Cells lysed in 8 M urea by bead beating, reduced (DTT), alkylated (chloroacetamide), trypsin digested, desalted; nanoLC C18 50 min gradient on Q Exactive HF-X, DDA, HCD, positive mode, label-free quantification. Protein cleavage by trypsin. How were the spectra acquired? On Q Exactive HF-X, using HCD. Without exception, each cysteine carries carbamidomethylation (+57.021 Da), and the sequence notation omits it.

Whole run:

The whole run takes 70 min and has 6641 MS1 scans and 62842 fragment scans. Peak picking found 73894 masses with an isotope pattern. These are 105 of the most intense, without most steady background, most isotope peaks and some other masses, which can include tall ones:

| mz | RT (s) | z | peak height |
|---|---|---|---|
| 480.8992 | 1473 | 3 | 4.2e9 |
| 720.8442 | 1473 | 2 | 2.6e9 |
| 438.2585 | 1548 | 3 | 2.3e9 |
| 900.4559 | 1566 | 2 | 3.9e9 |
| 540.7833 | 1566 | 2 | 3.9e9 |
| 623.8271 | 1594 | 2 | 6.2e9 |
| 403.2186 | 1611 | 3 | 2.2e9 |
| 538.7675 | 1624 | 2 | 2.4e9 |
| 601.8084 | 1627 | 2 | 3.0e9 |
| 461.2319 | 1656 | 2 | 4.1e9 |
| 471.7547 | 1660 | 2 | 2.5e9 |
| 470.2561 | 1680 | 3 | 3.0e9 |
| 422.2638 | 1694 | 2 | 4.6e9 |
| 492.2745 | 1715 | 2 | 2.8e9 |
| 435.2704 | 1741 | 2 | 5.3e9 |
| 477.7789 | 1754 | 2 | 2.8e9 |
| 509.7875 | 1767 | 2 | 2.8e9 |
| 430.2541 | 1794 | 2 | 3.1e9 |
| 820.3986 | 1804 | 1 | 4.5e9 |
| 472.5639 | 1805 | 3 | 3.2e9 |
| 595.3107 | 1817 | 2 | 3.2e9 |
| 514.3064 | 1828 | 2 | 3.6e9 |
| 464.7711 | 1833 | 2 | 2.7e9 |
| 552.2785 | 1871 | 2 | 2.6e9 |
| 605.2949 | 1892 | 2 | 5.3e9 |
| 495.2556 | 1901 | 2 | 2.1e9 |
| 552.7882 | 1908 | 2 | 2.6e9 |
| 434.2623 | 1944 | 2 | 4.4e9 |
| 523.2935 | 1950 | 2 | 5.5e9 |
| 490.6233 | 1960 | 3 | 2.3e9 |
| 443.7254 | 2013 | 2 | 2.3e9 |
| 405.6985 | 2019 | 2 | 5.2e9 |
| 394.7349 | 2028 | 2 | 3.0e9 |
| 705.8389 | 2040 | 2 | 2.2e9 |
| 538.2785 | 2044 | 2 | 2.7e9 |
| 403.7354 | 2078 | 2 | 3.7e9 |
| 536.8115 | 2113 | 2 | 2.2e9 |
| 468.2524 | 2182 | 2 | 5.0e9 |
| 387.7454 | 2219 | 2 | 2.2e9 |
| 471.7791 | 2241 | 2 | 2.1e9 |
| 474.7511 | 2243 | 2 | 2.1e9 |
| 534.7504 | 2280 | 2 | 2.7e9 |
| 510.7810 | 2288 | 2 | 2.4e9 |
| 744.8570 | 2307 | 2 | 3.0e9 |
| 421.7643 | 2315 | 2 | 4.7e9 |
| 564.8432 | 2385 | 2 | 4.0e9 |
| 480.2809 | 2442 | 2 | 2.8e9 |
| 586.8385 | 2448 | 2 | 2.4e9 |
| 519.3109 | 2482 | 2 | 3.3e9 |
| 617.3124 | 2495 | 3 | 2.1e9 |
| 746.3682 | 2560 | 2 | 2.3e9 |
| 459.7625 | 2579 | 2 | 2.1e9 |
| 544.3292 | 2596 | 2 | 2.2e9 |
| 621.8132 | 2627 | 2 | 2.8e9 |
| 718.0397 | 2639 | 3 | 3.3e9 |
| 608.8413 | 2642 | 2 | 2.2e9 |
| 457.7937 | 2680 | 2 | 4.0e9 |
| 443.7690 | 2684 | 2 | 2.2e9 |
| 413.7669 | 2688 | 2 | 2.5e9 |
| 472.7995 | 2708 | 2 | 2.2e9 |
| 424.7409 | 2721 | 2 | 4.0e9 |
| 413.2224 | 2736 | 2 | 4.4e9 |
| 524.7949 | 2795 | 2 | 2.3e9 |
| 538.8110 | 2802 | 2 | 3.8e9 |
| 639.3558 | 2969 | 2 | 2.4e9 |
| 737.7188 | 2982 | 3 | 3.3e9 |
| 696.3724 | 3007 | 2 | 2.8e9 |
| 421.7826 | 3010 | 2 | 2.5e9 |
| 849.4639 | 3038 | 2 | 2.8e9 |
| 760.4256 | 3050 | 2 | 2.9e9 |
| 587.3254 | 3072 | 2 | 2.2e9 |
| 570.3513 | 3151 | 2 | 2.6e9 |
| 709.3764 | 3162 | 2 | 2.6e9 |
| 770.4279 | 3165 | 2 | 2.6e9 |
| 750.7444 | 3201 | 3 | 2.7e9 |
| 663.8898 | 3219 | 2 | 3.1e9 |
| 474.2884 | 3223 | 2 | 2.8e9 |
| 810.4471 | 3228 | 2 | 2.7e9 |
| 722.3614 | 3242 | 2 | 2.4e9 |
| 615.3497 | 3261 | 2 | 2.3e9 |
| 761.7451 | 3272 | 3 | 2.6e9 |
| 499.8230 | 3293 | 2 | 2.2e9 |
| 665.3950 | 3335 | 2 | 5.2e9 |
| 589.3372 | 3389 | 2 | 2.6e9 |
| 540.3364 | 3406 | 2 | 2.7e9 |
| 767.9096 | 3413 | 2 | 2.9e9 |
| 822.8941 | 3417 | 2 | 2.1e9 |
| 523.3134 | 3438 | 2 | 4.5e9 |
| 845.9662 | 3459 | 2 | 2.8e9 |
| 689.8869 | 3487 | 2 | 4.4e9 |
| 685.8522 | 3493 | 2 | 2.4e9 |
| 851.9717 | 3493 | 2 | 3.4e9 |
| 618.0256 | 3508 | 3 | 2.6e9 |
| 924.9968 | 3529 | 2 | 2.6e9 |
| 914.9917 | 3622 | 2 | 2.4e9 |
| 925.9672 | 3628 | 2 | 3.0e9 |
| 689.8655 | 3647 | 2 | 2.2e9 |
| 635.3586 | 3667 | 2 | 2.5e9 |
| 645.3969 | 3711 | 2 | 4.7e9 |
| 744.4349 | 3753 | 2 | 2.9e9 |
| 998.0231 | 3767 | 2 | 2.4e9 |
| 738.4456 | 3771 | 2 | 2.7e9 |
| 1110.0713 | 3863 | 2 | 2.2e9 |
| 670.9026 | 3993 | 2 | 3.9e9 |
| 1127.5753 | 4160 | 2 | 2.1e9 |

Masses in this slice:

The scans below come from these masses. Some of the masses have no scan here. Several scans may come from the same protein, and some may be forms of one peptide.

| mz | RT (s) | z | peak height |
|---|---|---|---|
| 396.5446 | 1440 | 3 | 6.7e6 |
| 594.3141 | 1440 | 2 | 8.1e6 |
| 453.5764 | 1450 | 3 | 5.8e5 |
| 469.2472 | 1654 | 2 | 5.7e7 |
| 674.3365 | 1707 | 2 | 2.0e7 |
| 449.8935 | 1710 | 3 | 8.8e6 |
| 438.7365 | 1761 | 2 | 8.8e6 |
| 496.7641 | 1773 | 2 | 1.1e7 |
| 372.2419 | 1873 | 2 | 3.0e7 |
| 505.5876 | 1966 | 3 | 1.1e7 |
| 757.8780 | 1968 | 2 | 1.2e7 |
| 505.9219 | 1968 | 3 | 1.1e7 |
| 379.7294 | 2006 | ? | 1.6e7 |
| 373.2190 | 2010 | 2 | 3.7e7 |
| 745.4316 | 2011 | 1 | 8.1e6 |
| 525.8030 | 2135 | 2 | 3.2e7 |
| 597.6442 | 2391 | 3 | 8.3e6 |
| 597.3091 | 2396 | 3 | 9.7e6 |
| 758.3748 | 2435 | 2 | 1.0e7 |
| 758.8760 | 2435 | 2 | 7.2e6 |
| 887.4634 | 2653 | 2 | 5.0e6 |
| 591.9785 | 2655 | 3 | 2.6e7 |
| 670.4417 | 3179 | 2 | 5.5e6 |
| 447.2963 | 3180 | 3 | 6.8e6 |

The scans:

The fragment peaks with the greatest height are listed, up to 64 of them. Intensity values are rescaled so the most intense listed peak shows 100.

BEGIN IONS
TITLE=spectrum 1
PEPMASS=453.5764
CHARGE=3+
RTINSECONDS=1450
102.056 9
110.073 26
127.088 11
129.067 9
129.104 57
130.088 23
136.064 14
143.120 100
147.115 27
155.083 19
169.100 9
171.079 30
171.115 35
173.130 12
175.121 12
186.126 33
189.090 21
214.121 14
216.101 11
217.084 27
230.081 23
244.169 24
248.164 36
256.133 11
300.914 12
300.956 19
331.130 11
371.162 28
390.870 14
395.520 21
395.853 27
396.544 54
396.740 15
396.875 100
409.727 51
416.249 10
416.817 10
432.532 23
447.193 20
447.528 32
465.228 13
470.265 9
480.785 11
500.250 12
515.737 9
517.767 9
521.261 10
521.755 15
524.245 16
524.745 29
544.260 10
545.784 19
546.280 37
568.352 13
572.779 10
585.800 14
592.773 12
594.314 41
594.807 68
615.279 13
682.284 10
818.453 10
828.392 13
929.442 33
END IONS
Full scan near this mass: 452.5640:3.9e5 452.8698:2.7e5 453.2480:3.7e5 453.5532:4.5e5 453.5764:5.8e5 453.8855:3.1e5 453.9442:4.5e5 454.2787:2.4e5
Peak assignments: 129.104 -> y1-H2O; 130.088 -> y1-NH3; 143.120 -> a2; 147.115 -> y1; 171.115 -> b2; 256.133 -> int(PGT); 371.162 -> int(PGTN[+0.9840]); 396.875 -> y11+++; 409.727 -> y7++; 517.767 -> y9++; 524.245 -> b6-NH3; 544.260 -> y5-NH3; 546.280 -> y10++; 585.800 -> y11-H2O++; 594.807 -> y11++; 818.453 -> y7
Best candidate: AVPGTN[+0.9840]TRPTTDK
Reliability: 0.80

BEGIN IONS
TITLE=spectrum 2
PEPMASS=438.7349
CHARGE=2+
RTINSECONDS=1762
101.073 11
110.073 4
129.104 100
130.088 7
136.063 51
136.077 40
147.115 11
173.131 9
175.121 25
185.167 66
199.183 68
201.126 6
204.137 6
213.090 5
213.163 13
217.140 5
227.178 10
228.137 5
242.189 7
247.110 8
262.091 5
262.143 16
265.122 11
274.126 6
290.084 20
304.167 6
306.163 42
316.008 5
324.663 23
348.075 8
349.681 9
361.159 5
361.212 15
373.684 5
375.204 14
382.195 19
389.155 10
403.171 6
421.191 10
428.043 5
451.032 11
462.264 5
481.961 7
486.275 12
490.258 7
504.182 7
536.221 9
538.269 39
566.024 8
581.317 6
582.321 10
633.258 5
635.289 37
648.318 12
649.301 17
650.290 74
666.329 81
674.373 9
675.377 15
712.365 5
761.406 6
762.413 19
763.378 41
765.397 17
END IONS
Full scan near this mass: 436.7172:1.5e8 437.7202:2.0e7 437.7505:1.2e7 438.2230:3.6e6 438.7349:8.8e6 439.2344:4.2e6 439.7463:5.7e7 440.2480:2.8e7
Peak assignments: 129.104 -> y1-H2O; 130.088 -> y1-NH3; 147.115 -> y1; 199.183 -> a2; 227.178 -> b2; 262.143 -> y2; 361.212 -> y3; 382.195 -> y6++; 389.155 -> int(CEV); 403.171 -> int(ICE); 490.258 -> y4; 504.182 -> int(CEVD); 633.258 -> y5-NH3; 650.290 -> y5; 763.378 -> y6
Best candidate: IICEVDK
Reliability: 0.99

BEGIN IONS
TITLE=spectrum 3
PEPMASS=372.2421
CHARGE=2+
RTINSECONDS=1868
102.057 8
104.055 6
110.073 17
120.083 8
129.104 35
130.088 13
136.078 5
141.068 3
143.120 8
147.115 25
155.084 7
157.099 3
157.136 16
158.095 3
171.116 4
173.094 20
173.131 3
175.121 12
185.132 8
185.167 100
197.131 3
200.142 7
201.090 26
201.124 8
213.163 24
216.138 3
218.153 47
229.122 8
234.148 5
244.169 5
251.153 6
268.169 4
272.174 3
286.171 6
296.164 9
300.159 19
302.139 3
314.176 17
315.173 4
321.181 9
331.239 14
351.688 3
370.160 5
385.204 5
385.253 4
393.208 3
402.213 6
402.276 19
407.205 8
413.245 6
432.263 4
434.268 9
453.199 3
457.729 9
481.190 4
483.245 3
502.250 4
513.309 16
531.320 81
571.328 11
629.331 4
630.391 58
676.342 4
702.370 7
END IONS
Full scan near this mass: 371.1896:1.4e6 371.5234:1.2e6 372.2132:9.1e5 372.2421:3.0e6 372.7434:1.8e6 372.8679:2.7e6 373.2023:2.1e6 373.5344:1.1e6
Peak assignments: 102.057 -> immonium E; 129.104 -> y1-H2O; 130.088 -> y1-NH3; 147.115 -> y1; 157.136 -> int(AI-CO); 173.094 -> int(EA-CO); 185.132 -> int(AI); 185.167 -> a2; 200.142 -> y2-H2O; 201.090 -> int(EA); 201.124 -> y2-NH3; 213.163 -> b2; 218.153 -> y2; 229.122 -> int(VE); 296.164 -> int(EAI-H2O); 300.159 -> int(VEA); 314.176 -> int(EAI); 331.239 -> y3; 385.253 -> y4-NH3; 402.276 -> y4; 413.245 -> b4; 513.309 -> y5-H2O; 531.320 -> y5; 630.391 -> y6
Best candidate: IVEAIAK
Reliability: 0.99

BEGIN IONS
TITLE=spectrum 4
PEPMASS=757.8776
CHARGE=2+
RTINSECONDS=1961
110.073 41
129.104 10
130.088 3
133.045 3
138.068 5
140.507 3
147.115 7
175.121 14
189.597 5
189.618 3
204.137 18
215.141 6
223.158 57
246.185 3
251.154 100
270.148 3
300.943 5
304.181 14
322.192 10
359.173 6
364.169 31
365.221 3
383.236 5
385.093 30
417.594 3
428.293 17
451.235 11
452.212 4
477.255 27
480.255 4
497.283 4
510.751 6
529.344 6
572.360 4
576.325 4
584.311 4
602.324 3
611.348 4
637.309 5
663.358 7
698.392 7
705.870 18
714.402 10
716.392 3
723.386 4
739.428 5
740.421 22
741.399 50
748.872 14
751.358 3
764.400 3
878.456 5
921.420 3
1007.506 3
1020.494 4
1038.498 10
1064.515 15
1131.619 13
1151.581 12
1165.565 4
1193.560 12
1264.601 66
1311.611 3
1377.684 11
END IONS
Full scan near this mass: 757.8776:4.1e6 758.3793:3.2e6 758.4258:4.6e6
Peak assignments: 110.073 -> immonium H; 129.104 -> y1-H2O; 130.088 -> y1-NH3; 133.045 -> immonium C(cam); 147.115 -> y1; 204.137 -> y2; 223.158 -> a2; 251.154 -> b2; 304.181 -> b3-H2O; 322.192 -> b3; 364.169 -> y3; 451.235 -> b4; 477.255 -> y4; 510.751 -> b10-H2O++; 576.325 -> y5; 663.358 -> y6; 748.872 -> precursor-H2O++; 764.400 -> y7; 878.456 -> y8; 921.420 -> b9-H2O; 1020.494 -> b10-H2O; 1038.498 -> b10; 1064.515 -> y10; 1151.581 -> b11; 1193.560 -> y11; 1264.601 -> y12; 1311.611 -> b12; 1377.684 -> y13
Best candidate: HLAEGENTSVLCGK
Reliability: 0.99

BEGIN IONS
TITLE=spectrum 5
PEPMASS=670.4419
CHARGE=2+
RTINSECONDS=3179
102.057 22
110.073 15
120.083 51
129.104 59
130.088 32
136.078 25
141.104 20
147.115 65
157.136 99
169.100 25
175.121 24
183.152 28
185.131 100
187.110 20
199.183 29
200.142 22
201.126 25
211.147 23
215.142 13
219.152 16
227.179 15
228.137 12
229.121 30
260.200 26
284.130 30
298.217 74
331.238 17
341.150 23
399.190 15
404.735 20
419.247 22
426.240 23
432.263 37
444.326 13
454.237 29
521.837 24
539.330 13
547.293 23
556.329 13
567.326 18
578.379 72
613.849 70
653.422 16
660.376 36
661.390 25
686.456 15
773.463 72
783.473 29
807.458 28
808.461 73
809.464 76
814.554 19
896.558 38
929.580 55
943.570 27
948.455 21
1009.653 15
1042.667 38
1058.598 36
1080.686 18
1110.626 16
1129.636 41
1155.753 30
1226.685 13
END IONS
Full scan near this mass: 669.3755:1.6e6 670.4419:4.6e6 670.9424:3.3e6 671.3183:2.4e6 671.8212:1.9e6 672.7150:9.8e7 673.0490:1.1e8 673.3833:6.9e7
Peak assignments: 102.057 -> immonium E; 129.104 -> y1-H2O; 130.088 -> y1-NH3; 147.115 -> y1; 157.136 -> a2; 185.131 -> b2; 260.200 -> y2; 298.217 -> b3; 331.238 -> y3; 444.326 -> y4; 521.837 -> y9++; 578.379 -> y10++; 686.456 -> y6; 783.473 -> b7; 814.554 -> y7; 896.558 -> b8; 929.580 -> y8; 1009.653 -> b9; 1042.667 -> y9; 1080.686 -> b10; 1155.753 -> y10
Best candidate: AILIDKEILAIK
Reliability: 0.99

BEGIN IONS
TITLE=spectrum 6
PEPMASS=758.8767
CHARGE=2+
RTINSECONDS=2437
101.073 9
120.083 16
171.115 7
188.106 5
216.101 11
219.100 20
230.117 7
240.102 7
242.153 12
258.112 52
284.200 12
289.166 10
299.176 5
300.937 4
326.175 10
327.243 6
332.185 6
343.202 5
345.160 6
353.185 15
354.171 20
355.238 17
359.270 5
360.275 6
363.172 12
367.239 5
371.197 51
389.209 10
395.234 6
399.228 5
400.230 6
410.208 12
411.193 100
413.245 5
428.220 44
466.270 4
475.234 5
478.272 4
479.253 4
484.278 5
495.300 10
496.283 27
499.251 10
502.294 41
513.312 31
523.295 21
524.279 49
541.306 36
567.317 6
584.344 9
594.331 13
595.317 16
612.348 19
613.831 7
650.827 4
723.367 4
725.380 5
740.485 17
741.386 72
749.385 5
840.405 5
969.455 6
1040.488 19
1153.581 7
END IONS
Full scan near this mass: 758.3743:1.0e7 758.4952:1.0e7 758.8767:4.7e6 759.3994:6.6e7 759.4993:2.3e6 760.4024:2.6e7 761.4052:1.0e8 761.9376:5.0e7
Peak assignments: 120.083 -> immonium F; 188.106 -> a2; 216.101 -> b2; 289.166 -> y3; 345.160 -> b3-H2O; 363.172 -> b3; 475.234 -> y5; 650.827 -> y12++; 725.380 -> y7; 840.405 -> y8; 969.455 -> y9; 1040.488 -> y10; 1153.581 -> y11
Best candidate: NTFIAEDLHADGGR with an M+1 precursor
Reliability: 0.90

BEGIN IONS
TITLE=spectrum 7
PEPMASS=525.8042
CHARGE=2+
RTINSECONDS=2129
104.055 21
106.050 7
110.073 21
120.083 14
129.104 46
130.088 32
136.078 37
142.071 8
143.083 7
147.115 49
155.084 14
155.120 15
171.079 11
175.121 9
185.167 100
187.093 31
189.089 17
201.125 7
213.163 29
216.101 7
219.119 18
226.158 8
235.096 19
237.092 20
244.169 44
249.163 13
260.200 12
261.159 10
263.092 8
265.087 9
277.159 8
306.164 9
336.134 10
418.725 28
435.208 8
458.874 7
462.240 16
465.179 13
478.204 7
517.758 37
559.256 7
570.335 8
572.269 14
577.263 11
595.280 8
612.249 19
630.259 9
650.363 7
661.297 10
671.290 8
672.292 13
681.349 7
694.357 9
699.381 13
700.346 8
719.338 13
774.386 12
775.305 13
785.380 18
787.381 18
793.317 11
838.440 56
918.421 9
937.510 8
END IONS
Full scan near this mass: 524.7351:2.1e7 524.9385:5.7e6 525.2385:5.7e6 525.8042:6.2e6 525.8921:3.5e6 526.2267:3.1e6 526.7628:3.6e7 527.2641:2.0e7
Peak assignments: 129.104 -> y1-H2O; 130.088 -> y1-NH3; 136.078 -> immonium Y; 147.115 -> y1; 185.167 -> a2; 213.163 -> b2; 226.158 -> y2-H2O; 244.169 -> y2; 650.363 -> y6; 838.440 -> y8; 937.510 -> y9
Best candidate: IVSTGSYVPK
Reliability: 0.99

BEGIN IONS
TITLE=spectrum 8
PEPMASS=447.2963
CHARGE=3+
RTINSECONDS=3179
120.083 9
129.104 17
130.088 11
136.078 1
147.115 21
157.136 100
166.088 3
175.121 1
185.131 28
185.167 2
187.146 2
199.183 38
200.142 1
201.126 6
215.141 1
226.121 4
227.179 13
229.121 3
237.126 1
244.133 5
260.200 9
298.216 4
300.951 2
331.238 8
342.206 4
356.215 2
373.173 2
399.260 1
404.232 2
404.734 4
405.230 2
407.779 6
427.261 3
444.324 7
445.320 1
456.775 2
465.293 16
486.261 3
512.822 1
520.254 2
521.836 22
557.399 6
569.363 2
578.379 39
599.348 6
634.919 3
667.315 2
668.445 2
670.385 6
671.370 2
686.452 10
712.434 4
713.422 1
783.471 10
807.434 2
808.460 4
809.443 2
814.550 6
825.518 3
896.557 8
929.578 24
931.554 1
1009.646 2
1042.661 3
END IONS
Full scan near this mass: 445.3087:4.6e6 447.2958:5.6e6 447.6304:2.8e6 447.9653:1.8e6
The same neutral mass as scan 5, in a different charge state and at about the same time. The peaks in common include that scan's y3, y4, y6, y7, y8, y9, y9++ and y10++.
Peak assignments: 129.104 -> y1-H2O; 130.088 -> y1-NH3; 147.115 -> y1; 157.136 -> a2; 185.131 -> b2; 199.183 -> int(IL-CO); 201.126 -> int(ID-CO); 227.179 -> int(IL); 229.121 -> int(ID); 244.133 -> int(DK); 260.200 -> y2; 298.216 -> b3; 331.238 -> y3; 342.206 -> int(LID); 407.779 -> y7++; 427.261 -> int(EILA); 444.324 -> y4; 456.775 -> y8-NH3++; 465.293 -> y8++; 486.261 -> int(IDKE); 521.836 -> y9++; 578.379 -> y10++; 634.919 -> y11++; 668.445 -> y6-H2O; 686.452 -> y6; 783.471 -> b7; 814.550 -> y7; 896.557 -> b8; 929.578 -> y8; 1009.646 -> b9; 1042.661 -> y9
Best candidate: AILIDKEILAIK
Reliability: 0.99

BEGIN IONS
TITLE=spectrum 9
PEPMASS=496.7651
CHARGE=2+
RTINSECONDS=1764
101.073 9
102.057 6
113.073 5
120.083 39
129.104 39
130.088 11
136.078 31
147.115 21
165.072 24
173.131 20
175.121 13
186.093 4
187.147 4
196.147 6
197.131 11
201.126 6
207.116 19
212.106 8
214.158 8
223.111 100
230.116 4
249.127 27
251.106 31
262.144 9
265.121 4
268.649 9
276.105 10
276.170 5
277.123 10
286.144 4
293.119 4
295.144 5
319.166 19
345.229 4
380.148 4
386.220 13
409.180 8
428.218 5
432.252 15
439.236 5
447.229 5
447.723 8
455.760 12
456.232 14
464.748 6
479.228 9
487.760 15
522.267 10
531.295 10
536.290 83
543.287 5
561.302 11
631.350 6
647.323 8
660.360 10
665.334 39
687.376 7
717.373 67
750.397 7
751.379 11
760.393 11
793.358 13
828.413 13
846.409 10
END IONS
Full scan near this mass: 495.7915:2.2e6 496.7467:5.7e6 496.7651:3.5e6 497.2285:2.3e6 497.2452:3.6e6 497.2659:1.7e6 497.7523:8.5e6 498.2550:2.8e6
Peak assignments: 101.073 -> a1; 129.104 -> y1-H2O; 130.088 -> y1-NH3; 147.115 -> y1; 214.158 -> a2; 262.144 -> y2; 409.180 -> y3; 487.760 -> precursor-H2O++; 522.267 -> y4; 687.376 -> y6-CH4SO; 751.379 -> y6; 828.413 -> b7-H2O; 846.409 -> b7
Best candidate: QLTQIM[+15.9949]DK
Reliability: 0.90

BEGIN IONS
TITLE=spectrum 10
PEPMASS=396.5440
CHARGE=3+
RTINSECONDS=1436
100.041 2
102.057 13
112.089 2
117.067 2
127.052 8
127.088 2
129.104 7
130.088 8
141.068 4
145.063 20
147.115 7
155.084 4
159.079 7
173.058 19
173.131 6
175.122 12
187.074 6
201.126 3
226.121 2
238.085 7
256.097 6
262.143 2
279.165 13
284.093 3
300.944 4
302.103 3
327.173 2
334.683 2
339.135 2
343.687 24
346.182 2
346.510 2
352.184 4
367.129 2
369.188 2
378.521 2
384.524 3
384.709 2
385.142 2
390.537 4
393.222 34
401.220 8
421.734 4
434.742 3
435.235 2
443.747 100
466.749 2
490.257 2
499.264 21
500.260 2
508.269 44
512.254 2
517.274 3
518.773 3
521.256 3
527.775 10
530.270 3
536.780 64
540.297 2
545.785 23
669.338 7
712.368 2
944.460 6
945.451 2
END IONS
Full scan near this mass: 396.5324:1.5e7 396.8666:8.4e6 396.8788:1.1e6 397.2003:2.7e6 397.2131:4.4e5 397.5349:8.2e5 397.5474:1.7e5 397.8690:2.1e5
Peak assignments: 112.089 -> immonium R-NH3; 127.088 -> a2; 129.104 -> y1-H2O; 130.088 -> y1-NH3; 147.115 -> y1; 155.084 -> b2; 262.143 -> y2; 390.537 -> precursor-H2O+++; 466.749 -> y8++; 508.269 -> y9-H2O++; 512.254 -> b10-H2O++; 517.274 -> y9++; 521.256 -> b10++; 536.780 -> y10-H2O++; 545.785 -> y10++
Best candidate: PGTNTRPTTDK
Reliability: 0.99

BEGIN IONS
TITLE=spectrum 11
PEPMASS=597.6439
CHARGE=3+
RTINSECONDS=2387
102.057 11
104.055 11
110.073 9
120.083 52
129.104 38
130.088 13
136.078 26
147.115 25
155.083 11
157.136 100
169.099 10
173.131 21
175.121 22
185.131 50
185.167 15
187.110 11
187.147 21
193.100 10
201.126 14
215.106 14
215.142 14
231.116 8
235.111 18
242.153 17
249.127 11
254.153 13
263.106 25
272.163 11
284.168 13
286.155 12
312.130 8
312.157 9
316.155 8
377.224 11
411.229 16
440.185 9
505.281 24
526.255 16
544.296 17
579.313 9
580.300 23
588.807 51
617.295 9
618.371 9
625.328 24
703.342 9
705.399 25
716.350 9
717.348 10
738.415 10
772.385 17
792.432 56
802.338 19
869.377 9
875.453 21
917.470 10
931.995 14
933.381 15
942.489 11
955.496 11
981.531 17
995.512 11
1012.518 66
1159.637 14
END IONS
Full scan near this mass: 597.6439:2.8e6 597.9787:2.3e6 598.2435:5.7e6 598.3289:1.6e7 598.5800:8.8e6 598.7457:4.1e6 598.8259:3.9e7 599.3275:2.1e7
Peak assignments: 104.055 -> immonium M; 110.073 -> immonium H; 129.104 -> y1-H2O; 130.088 -> y1-NH3; 136.078 -> immonium Y; 147.115 -> y1; 157.136 -> a2; 185.131 -> b2; 254.153 -> b3-H2O; 272.163 -> b3; 544.296 -> y4; 617.295 -> y11++; 703.342 -> y13++; 772.385 -> y6; 942.489 -> y8
Best candidate: ALSLTAGSM[+15.9949]AVNNPYHK with an M+1 precursor
Reliability: 0.99

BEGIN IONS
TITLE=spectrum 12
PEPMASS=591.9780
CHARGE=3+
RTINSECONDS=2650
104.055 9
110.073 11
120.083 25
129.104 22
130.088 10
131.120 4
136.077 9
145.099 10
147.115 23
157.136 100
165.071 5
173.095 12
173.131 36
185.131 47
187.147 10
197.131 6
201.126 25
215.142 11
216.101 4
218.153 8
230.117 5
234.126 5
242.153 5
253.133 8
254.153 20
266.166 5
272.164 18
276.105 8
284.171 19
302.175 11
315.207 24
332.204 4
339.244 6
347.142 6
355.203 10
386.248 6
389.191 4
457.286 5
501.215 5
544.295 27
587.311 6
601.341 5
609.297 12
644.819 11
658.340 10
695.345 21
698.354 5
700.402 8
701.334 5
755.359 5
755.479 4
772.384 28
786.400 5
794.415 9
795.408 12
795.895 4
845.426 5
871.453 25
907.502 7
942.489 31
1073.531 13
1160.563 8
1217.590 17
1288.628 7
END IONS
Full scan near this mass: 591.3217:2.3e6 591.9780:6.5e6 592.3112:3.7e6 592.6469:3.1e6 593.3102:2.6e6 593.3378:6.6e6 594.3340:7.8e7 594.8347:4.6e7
Peak assignments: 104.055 -> immonium M; 110.073 -> immonium H; 129.104 -> y1-H2O; 130.088 -> y1-NH3; 136.077 -> immonium Y; 145.099 -> int(TA-CO); 147.115 -> y1; 157.136 -> a2; 173.095 -> int(TA); 173.131 -> int(LS-CO); 185.131 -> b2; 187.147 -> int(LT-CO); 197.131 -> int(LT-H2O); 201.126 -> int(LS); 215.142 -> int(LT); 216.101 -> int(AGS); 230.117 -> int(TAG); 254.153 -> b3-H2O; 266.166 -> y2-H2O; 272.164 -> b3; 276.105 -> int(GSM); 302.175 -> int(SLT); 347.142 -> int(AGSM); 389.191 -> int(SMAV); 544.295 -> y4; 609.297 -> y11++; 644.819 -> y12++; 658.340 -> y5; 695.345 -> y13++; 755.359 -> y6-NH3; 772.384 -> y6; 786.400 -> y15-H2O++; 795.408 -> y15++; 871.453 -> y7; 942.489 -> y8; 1073.531 -> y9; 1160.563 -> y10; 1217.590 -> y11; 1288.628 -> y12
Best candidate: ALSLTAGSMAVNNPYHK
Reliability: 0.99

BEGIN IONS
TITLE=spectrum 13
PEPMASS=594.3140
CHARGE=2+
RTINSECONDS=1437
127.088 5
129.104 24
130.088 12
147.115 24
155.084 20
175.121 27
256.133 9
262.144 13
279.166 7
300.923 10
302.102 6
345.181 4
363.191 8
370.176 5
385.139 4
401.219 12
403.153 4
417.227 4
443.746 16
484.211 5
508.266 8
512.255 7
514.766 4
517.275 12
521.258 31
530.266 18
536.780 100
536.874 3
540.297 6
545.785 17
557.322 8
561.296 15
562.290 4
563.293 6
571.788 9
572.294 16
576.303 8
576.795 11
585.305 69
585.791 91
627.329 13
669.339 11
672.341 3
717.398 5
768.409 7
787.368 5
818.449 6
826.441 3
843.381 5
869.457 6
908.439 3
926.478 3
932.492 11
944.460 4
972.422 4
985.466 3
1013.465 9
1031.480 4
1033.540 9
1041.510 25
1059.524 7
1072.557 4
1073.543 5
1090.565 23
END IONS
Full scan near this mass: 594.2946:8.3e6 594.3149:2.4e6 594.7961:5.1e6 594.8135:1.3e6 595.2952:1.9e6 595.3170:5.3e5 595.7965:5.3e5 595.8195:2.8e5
The same neutral mass as scan 10, in a different charge state and at about the same time. The peaks in common include that scan's b2, b10++, y1, y2, y9++ and y10++.
Peak assignments: 127.088 -> a2; 129.104 -> y1-H2O; 130.088 -> y1-NH3; 147.115 -> y1; 155.084 -> b2; 256.133 -> b3; 262.144 -> y2; 345.181 -> y3-H2O; 363.191 -> y3; 370.176 -> b4; 508.266 -> y9-H2O++; 512.255 -> b10-H2O++; 517.275 -> y9++; 521.258 -> b10++; 536.780 -> y10-H2O++; 545.785 -> y10++; 561.296 -> y5; 585.305 -> precursor-H2O++; 627.329 -> b6; 717.398 -> y6; 818.449 -> y7; 926.478 -> b9; 932.492 -> y8; 1033.540 -> y9; 1041.510 -> b10; 1072.557 -> y10-H2O; 1073.543 -> y10-NH3; 1090.565 -> y10
Best candidate: PGTNTRPTTDK
Reliability: 0.99

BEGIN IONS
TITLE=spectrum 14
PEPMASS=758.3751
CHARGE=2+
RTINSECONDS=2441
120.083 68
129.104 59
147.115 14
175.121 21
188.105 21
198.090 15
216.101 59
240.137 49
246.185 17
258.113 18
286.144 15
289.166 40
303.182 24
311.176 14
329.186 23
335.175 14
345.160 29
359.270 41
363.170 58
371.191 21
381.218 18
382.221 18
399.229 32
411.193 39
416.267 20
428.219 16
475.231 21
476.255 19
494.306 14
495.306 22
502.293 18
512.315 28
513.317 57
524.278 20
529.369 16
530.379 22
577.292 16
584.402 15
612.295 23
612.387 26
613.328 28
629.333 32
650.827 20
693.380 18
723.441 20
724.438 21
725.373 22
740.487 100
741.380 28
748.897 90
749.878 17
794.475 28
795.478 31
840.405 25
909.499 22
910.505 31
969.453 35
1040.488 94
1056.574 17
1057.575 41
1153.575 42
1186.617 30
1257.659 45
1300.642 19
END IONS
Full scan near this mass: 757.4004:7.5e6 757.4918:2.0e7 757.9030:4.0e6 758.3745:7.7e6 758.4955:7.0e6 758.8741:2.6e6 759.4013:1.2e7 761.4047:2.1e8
Peak assignments: 120.083 -> immonium F; 175.121 -> y1; 188.105 -> a2; 198.090 -> b2-H2O; 216.101 -> b2; 289.166 -> y3; 335.175 -> a3; 345.160 -> b3-H2O; 363.170 -> b3; 475.231 -> y5; 476.255 -> b4; 577.292 -> y11++; 612.295 -> y6; 650.827 -> y12++; 725.373 -> y7; 840.405 -> y8; 969.453 -> y9; 1040.488 -> y10; 1153.575 -> y11; 1300.642 -> y12
Best candidate: NTFIAEDLHADGGR
Reliability: 0.99
Probable second peptide in the scan: EKAEFDAGHILGAR [z=2] - 303.182 -> y3; 329.186 -> b3; 416.267 -> y4; 794.475 -> y8; 909.499 -> y9; 1056.574 -> y10

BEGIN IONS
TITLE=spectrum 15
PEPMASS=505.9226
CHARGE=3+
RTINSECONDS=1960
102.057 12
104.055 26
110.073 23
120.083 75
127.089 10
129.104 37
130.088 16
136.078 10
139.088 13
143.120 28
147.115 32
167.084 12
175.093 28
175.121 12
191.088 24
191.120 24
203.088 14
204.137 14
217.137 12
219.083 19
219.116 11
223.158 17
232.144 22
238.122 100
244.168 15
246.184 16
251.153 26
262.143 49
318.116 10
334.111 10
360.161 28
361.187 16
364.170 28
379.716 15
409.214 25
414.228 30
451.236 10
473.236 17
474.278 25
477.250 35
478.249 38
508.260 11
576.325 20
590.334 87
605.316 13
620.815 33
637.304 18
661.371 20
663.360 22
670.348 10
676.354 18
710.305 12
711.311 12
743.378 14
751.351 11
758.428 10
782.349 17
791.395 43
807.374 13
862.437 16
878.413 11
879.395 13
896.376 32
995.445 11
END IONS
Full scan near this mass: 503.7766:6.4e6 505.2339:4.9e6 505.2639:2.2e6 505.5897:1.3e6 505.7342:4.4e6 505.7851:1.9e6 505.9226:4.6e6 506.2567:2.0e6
Peak assignments: 102.057 -> immonium E; 110.073 -> immonium H; 129.104 -> y1-H2O; 130.088 -> y1-NH3; 147.115 -> y1; 204.137 -> y2; 223.158 -> a2; 251.153 -> b2; 364.170 -> y3; 451.236 -> b4; 508.260 -> b5; 576.325 -> y5; 637.304 -> b6; 663.360 -> y6; 751.351 -> b7
Best candidate: HLAEGENTSVLCGK with an M+1 precursor
Reliability: 0.99

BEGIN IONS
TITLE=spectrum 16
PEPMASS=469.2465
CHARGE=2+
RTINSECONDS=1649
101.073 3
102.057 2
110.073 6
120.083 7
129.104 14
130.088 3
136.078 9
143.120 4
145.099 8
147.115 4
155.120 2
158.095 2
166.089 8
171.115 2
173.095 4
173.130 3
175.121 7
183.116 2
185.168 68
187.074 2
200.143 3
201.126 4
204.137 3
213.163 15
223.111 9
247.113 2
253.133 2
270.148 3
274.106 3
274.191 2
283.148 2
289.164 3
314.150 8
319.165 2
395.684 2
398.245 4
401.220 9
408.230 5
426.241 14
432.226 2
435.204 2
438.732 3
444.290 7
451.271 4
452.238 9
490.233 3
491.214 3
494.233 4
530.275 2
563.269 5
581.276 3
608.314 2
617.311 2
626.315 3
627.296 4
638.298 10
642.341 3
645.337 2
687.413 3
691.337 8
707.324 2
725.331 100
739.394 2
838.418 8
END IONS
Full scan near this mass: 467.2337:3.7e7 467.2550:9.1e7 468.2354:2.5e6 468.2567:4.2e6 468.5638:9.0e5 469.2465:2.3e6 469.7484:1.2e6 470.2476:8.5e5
Peak assignments: 102.057 -> immonium E; 136.078 -> immonium Y; 158.095 -> y1-NH3; 173.130 -> int(IS-CO); 175.121 -> y1; 183.116 -> int(IS-H2O); 185.168 -> a2; 187.074 -> int(GE); 201.126 -> int(IS); 213.163 -> b2; 274.106 -> int(SGE); 289.164 -> y3; 435.204 -> y4-NH3; 563.269 -> y5-H2O; 581.276 -> y5; 638.298 -> y6; 707.324 -> y7-H2O; 725.331 -> y7; 838.418 -> y8
Best candidate: VISGEYGGR
Reliability: 0.99

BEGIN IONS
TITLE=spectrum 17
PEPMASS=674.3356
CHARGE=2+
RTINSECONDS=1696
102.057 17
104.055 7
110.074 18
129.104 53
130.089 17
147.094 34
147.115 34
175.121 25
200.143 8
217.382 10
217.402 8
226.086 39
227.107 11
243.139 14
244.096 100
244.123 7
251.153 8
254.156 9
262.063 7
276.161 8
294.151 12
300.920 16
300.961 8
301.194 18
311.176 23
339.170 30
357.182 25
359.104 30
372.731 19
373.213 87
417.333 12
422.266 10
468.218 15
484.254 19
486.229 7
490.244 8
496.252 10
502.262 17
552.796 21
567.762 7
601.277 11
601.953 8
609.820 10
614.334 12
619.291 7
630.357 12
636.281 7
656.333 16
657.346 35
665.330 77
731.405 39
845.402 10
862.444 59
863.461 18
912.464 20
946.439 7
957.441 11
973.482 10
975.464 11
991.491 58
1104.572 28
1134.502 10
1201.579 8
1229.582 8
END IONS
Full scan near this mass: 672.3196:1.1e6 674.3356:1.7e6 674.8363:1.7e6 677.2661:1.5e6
Peak assignments: 102.057 -> a1; 104.055 -> immonium M; 129.104 -> y1-H2O; 130.089 -> y1-NH3; 147.115 -> y1; 226.086 -> b2-H2O; 227.107 -> int(EP); 243.139 -> int(IE); 244.096 -> b2; 276.161 -> y2; 339.170 -> b3-H2O; 357.182 -> b3; 373.213 -> y3; 468.218 -> b4-H2O; 484.254 -> y4-H2O; 486.229 -> b4; 496.252 -> y8++; 502.262 -> y4; 552.796 -> y9++; 601.277 -> b10++; 609.820 -> y10++; 630.357 -> y5; 665.330 -> precursor-H2O++; 731.405 -> y6; 862.444 -> y7; 957.441 -> b8-H2O; 973.482 -> y8-H2O; 975.464 -> b8; 991.491 -> y8; 1104.572 -> y9; 1201.579 -> y10-NH3
Best candidate: ENIEMTKEPEK
Reliability: 0.99

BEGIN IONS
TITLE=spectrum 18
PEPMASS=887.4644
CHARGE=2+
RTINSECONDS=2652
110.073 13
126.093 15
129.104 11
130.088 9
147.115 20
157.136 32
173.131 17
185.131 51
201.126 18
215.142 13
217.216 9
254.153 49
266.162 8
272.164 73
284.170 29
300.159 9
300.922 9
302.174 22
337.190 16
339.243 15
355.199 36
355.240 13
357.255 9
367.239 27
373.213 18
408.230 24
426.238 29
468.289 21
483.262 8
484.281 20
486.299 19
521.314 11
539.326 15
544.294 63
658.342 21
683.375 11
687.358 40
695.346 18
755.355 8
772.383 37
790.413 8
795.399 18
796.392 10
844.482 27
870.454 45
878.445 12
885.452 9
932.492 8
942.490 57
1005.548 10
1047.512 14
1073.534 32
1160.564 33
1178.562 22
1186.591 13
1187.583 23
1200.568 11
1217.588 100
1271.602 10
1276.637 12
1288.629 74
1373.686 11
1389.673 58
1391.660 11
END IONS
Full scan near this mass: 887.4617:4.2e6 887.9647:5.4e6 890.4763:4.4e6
Same neutral mass as scan 12, in a different charge state and at about the same time. Recurring here: that scan's y6, y8, y9, y10, y11, y12, y13++ and y15++.
Peak assignments: 110.073 -> immonium H; 129.104 -> y1-H2O; 130.088 -> y1-NH3; 147.115 -> y1; 157.136 -> a2; 173.131 -> int(LS-CO); 185.131 -> b2; 201.126 -> int(LS); 215.142 -> int(LT); 254.153 -> b3-H2O; 272.164 -> b3; 302.174 -> int(SLT); 367.239 -> b4-H2O; 373.213 -> int(SLTA); 468.289 -> b5-H2O; 486.299 -> b5; 539.326 -> b6-H2O; 544.294 -> y4; 658.342 -> y5; 683.375 -> b8-H2O; 695.346 -> y13++; 755.355 -> y6-NH3; 772.383 -> y6; 795.399 -> y15++; 942.490 -> y8; 1073.534 -> y9; 1160.564 -> y10; 1200.568 -> y11-NH3; 1217.588 -> y11; 1271.602 -> y12-NH3; 1288.629 -> y12; 1389.673 -> y13
Best candidate: ALSLTAGSMAVNNPYHK
Reliability: 0.99

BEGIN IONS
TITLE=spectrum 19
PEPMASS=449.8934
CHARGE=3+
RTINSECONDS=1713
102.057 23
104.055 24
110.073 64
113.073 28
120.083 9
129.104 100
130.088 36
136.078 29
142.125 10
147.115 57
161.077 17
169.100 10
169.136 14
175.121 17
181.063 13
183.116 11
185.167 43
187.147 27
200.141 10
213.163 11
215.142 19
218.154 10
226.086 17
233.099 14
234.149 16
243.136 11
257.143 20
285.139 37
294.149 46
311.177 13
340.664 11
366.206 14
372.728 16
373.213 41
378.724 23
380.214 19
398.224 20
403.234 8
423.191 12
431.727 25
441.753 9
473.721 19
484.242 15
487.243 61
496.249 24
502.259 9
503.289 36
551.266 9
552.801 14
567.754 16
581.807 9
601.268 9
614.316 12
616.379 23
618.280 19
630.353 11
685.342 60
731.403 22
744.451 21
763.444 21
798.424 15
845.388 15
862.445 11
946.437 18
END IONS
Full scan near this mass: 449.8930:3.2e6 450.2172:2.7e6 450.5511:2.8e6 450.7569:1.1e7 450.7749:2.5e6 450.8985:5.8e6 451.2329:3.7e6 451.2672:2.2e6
The same neutral mass as scan 17, at another charge and at about the same time. The peaks in common include that scan's y1, y3, y4, y5, y6, y7 and y8++.
Peak assignments: 102.057 -> a1; 104.055 -> immonium M; 129.104 -> y1-H2O; 130.088 -> y1-NH3; 147.115 -> y1; 226.086 -> b2-H2O; 366.206 -> y6++; 373.213 -> y3; 431.727 -> y7++; 484.242 -> y4-H2O; 487.243 -> y8-H2O++; 496.249 -> y8++; 502.259 -> y4; 630.353 -> y5; 731.403 -> y6; 862.445 -> y7
Best candidate: ENIEMTKEPEK
Reliability: 0.99

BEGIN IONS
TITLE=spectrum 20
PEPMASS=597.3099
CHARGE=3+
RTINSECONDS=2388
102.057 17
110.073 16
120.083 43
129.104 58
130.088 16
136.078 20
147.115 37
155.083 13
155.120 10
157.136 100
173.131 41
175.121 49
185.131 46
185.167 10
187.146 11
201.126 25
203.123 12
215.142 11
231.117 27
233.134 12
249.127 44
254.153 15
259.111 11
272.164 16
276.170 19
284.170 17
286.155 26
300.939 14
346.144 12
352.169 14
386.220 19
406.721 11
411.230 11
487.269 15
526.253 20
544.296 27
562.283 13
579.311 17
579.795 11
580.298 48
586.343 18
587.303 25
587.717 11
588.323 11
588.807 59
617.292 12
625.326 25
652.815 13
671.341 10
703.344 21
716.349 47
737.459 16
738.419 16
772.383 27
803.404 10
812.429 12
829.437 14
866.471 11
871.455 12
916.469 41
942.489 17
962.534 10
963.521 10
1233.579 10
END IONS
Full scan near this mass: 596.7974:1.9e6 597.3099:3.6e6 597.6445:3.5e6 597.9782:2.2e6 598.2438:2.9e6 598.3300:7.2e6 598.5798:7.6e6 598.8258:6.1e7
Relative to scan 18, this peptide measures about 15.99 Da heavier. Shared peaks include scan 18's b2, b3, y1, y4, y6 and y8. Shifted by that mass, divided by the ion's charge: that scan's y11 to 1233.579, y13++ to 703.344, y15++ to 803.404.
Peak assignments: 110.073 -> immonium H; 129.104 -> y1-H2O; 130.088 -> y1-NH3; 136.078 -> immonium Y; 147.115 -> y1; 157.136 -> a2; 185.131 -> b2; 254.153 -> b3-H2O; 272.164 -> b3; 544.296 -> y4; 617.292 -> y11++; 652.815 -> y12++; 671.341 -> y13-CH4SO++; 703.344 -> y13++; 772.383 -> y6; 803.404 -> y15++; 871.455 -> y7; 942.489 -> y8; 1233.579 -> y11
Best candidate: ALSLTAGSM[+15.9949]AVNNPYHK
Reliability: 0.99

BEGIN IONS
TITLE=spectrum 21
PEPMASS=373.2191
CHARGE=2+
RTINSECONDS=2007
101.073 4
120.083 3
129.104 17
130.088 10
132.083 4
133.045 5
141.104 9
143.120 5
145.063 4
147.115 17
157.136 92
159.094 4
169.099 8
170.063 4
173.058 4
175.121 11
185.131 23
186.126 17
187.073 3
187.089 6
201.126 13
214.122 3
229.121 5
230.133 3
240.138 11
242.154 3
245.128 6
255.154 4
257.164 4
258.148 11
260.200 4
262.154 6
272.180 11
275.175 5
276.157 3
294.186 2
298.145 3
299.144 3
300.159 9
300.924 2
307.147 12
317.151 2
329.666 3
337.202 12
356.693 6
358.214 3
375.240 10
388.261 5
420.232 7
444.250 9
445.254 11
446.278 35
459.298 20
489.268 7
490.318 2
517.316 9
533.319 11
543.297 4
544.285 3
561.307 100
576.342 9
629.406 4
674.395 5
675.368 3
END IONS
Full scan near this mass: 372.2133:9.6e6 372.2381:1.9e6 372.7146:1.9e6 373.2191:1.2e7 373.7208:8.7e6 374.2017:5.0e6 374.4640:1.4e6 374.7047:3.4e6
Peak assignments: 157.136 -> a2; 175.121 -> y1; 185.131 -> b2; 187.073 -> int(DA); 201.126 -> int(LS); 229.121 -> int(LD); 245.128 -> y2-NH3; 262.154 -> y2; 300.159 -> b3; 358.214 -> y3-NH3; 375.240 -> y3; 446.278 -> y4; 543.297 -> y5-H2O; 544.285 -> y5-NH3; 561.307 -> y5; 674.395 -> y6
Best candidate: ALDALSR
Reliability: 0.99

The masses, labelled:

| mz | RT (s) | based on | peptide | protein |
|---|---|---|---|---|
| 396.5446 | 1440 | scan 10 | PGTNTRPTTDK | rsmD |
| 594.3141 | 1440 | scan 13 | PGTNTRPTTDK | rsmD |
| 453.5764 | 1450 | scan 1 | AVPGTN[+0.9840]TRPTTDK (uncertain) | rsmD, if the peptide is right |
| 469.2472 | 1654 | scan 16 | VISGEYGGR | rsmD |
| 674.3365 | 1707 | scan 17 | ENIEMTKEPEK | rsmD |
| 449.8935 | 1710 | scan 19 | ENIEMTKEPEK | rsmD |
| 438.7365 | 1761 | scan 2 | IICEVDK | rsmD |
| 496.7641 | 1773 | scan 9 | QLTQIM[+15.9949]DK | rsmD |
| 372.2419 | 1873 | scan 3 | IVEAIAK | fabH |
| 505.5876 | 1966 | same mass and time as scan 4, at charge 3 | HLAEGENTSVLCGK | fabH |
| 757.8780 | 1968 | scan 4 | HLAEGENTSVLCGK | fabH |
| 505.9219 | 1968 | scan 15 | HLAEGENTSVLCGK with an M+1 precursor | fabH |
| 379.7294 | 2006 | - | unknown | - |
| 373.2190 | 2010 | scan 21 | ALDALSR | rsmD |
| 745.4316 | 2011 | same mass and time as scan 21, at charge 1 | ALDALSR | rsmD |
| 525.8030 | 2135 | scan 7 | IVSTGSYVPK | fabH |
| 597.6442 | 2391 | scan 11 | ALSLTAGSM[+15.9949]AVNNPYHK with an M+1 precursor | fabH |
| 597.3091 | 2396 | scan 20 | ALSLTAGSM[+15.9949]AVNNPYHK | fabH |
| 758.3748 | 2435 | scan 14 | NTFIAEDLHADGGR | fabH |
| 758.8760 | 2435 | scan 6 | NTFIAEDLHADGGR with an M+1 precursor | fabH |
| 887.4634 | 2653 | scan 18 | ALSLTAGSMAVNNPYHK | fabH |
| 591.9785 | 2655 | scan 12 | ALSLTAGSMAVNNPYHK | fabH |
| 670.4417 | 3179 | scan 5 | AILIDKEILAIK | rsmD |
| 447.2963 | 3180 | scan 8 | AILIDKEILAIK | rsmD |

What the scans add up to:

- Scans 2, 5, 8, 9, 10, 13, 16, 17, 19 and 21: 7 peptides of 16S rRNA (Guanine(966)-N(2))-methyltransferase RsmD (rsmD, A0AAW9K7Z3). These scans cover residues 17-25, 31-41, 81-92, 96-106, 117-123, 145-152 and 161-167 of its 204 residues. Scan 1 may belong here too.
- Scans 3, 4, 6, 7, 11, 12, 14, 15, 18 and 20: 5 peptides of Beta-ketoacyl-[acyl-carrier-protein] synthase III (fabH, A0AAW9JUG5). These scans cover residues 5-14, 43-56, 172-202 and 256-262 of its 325 residues.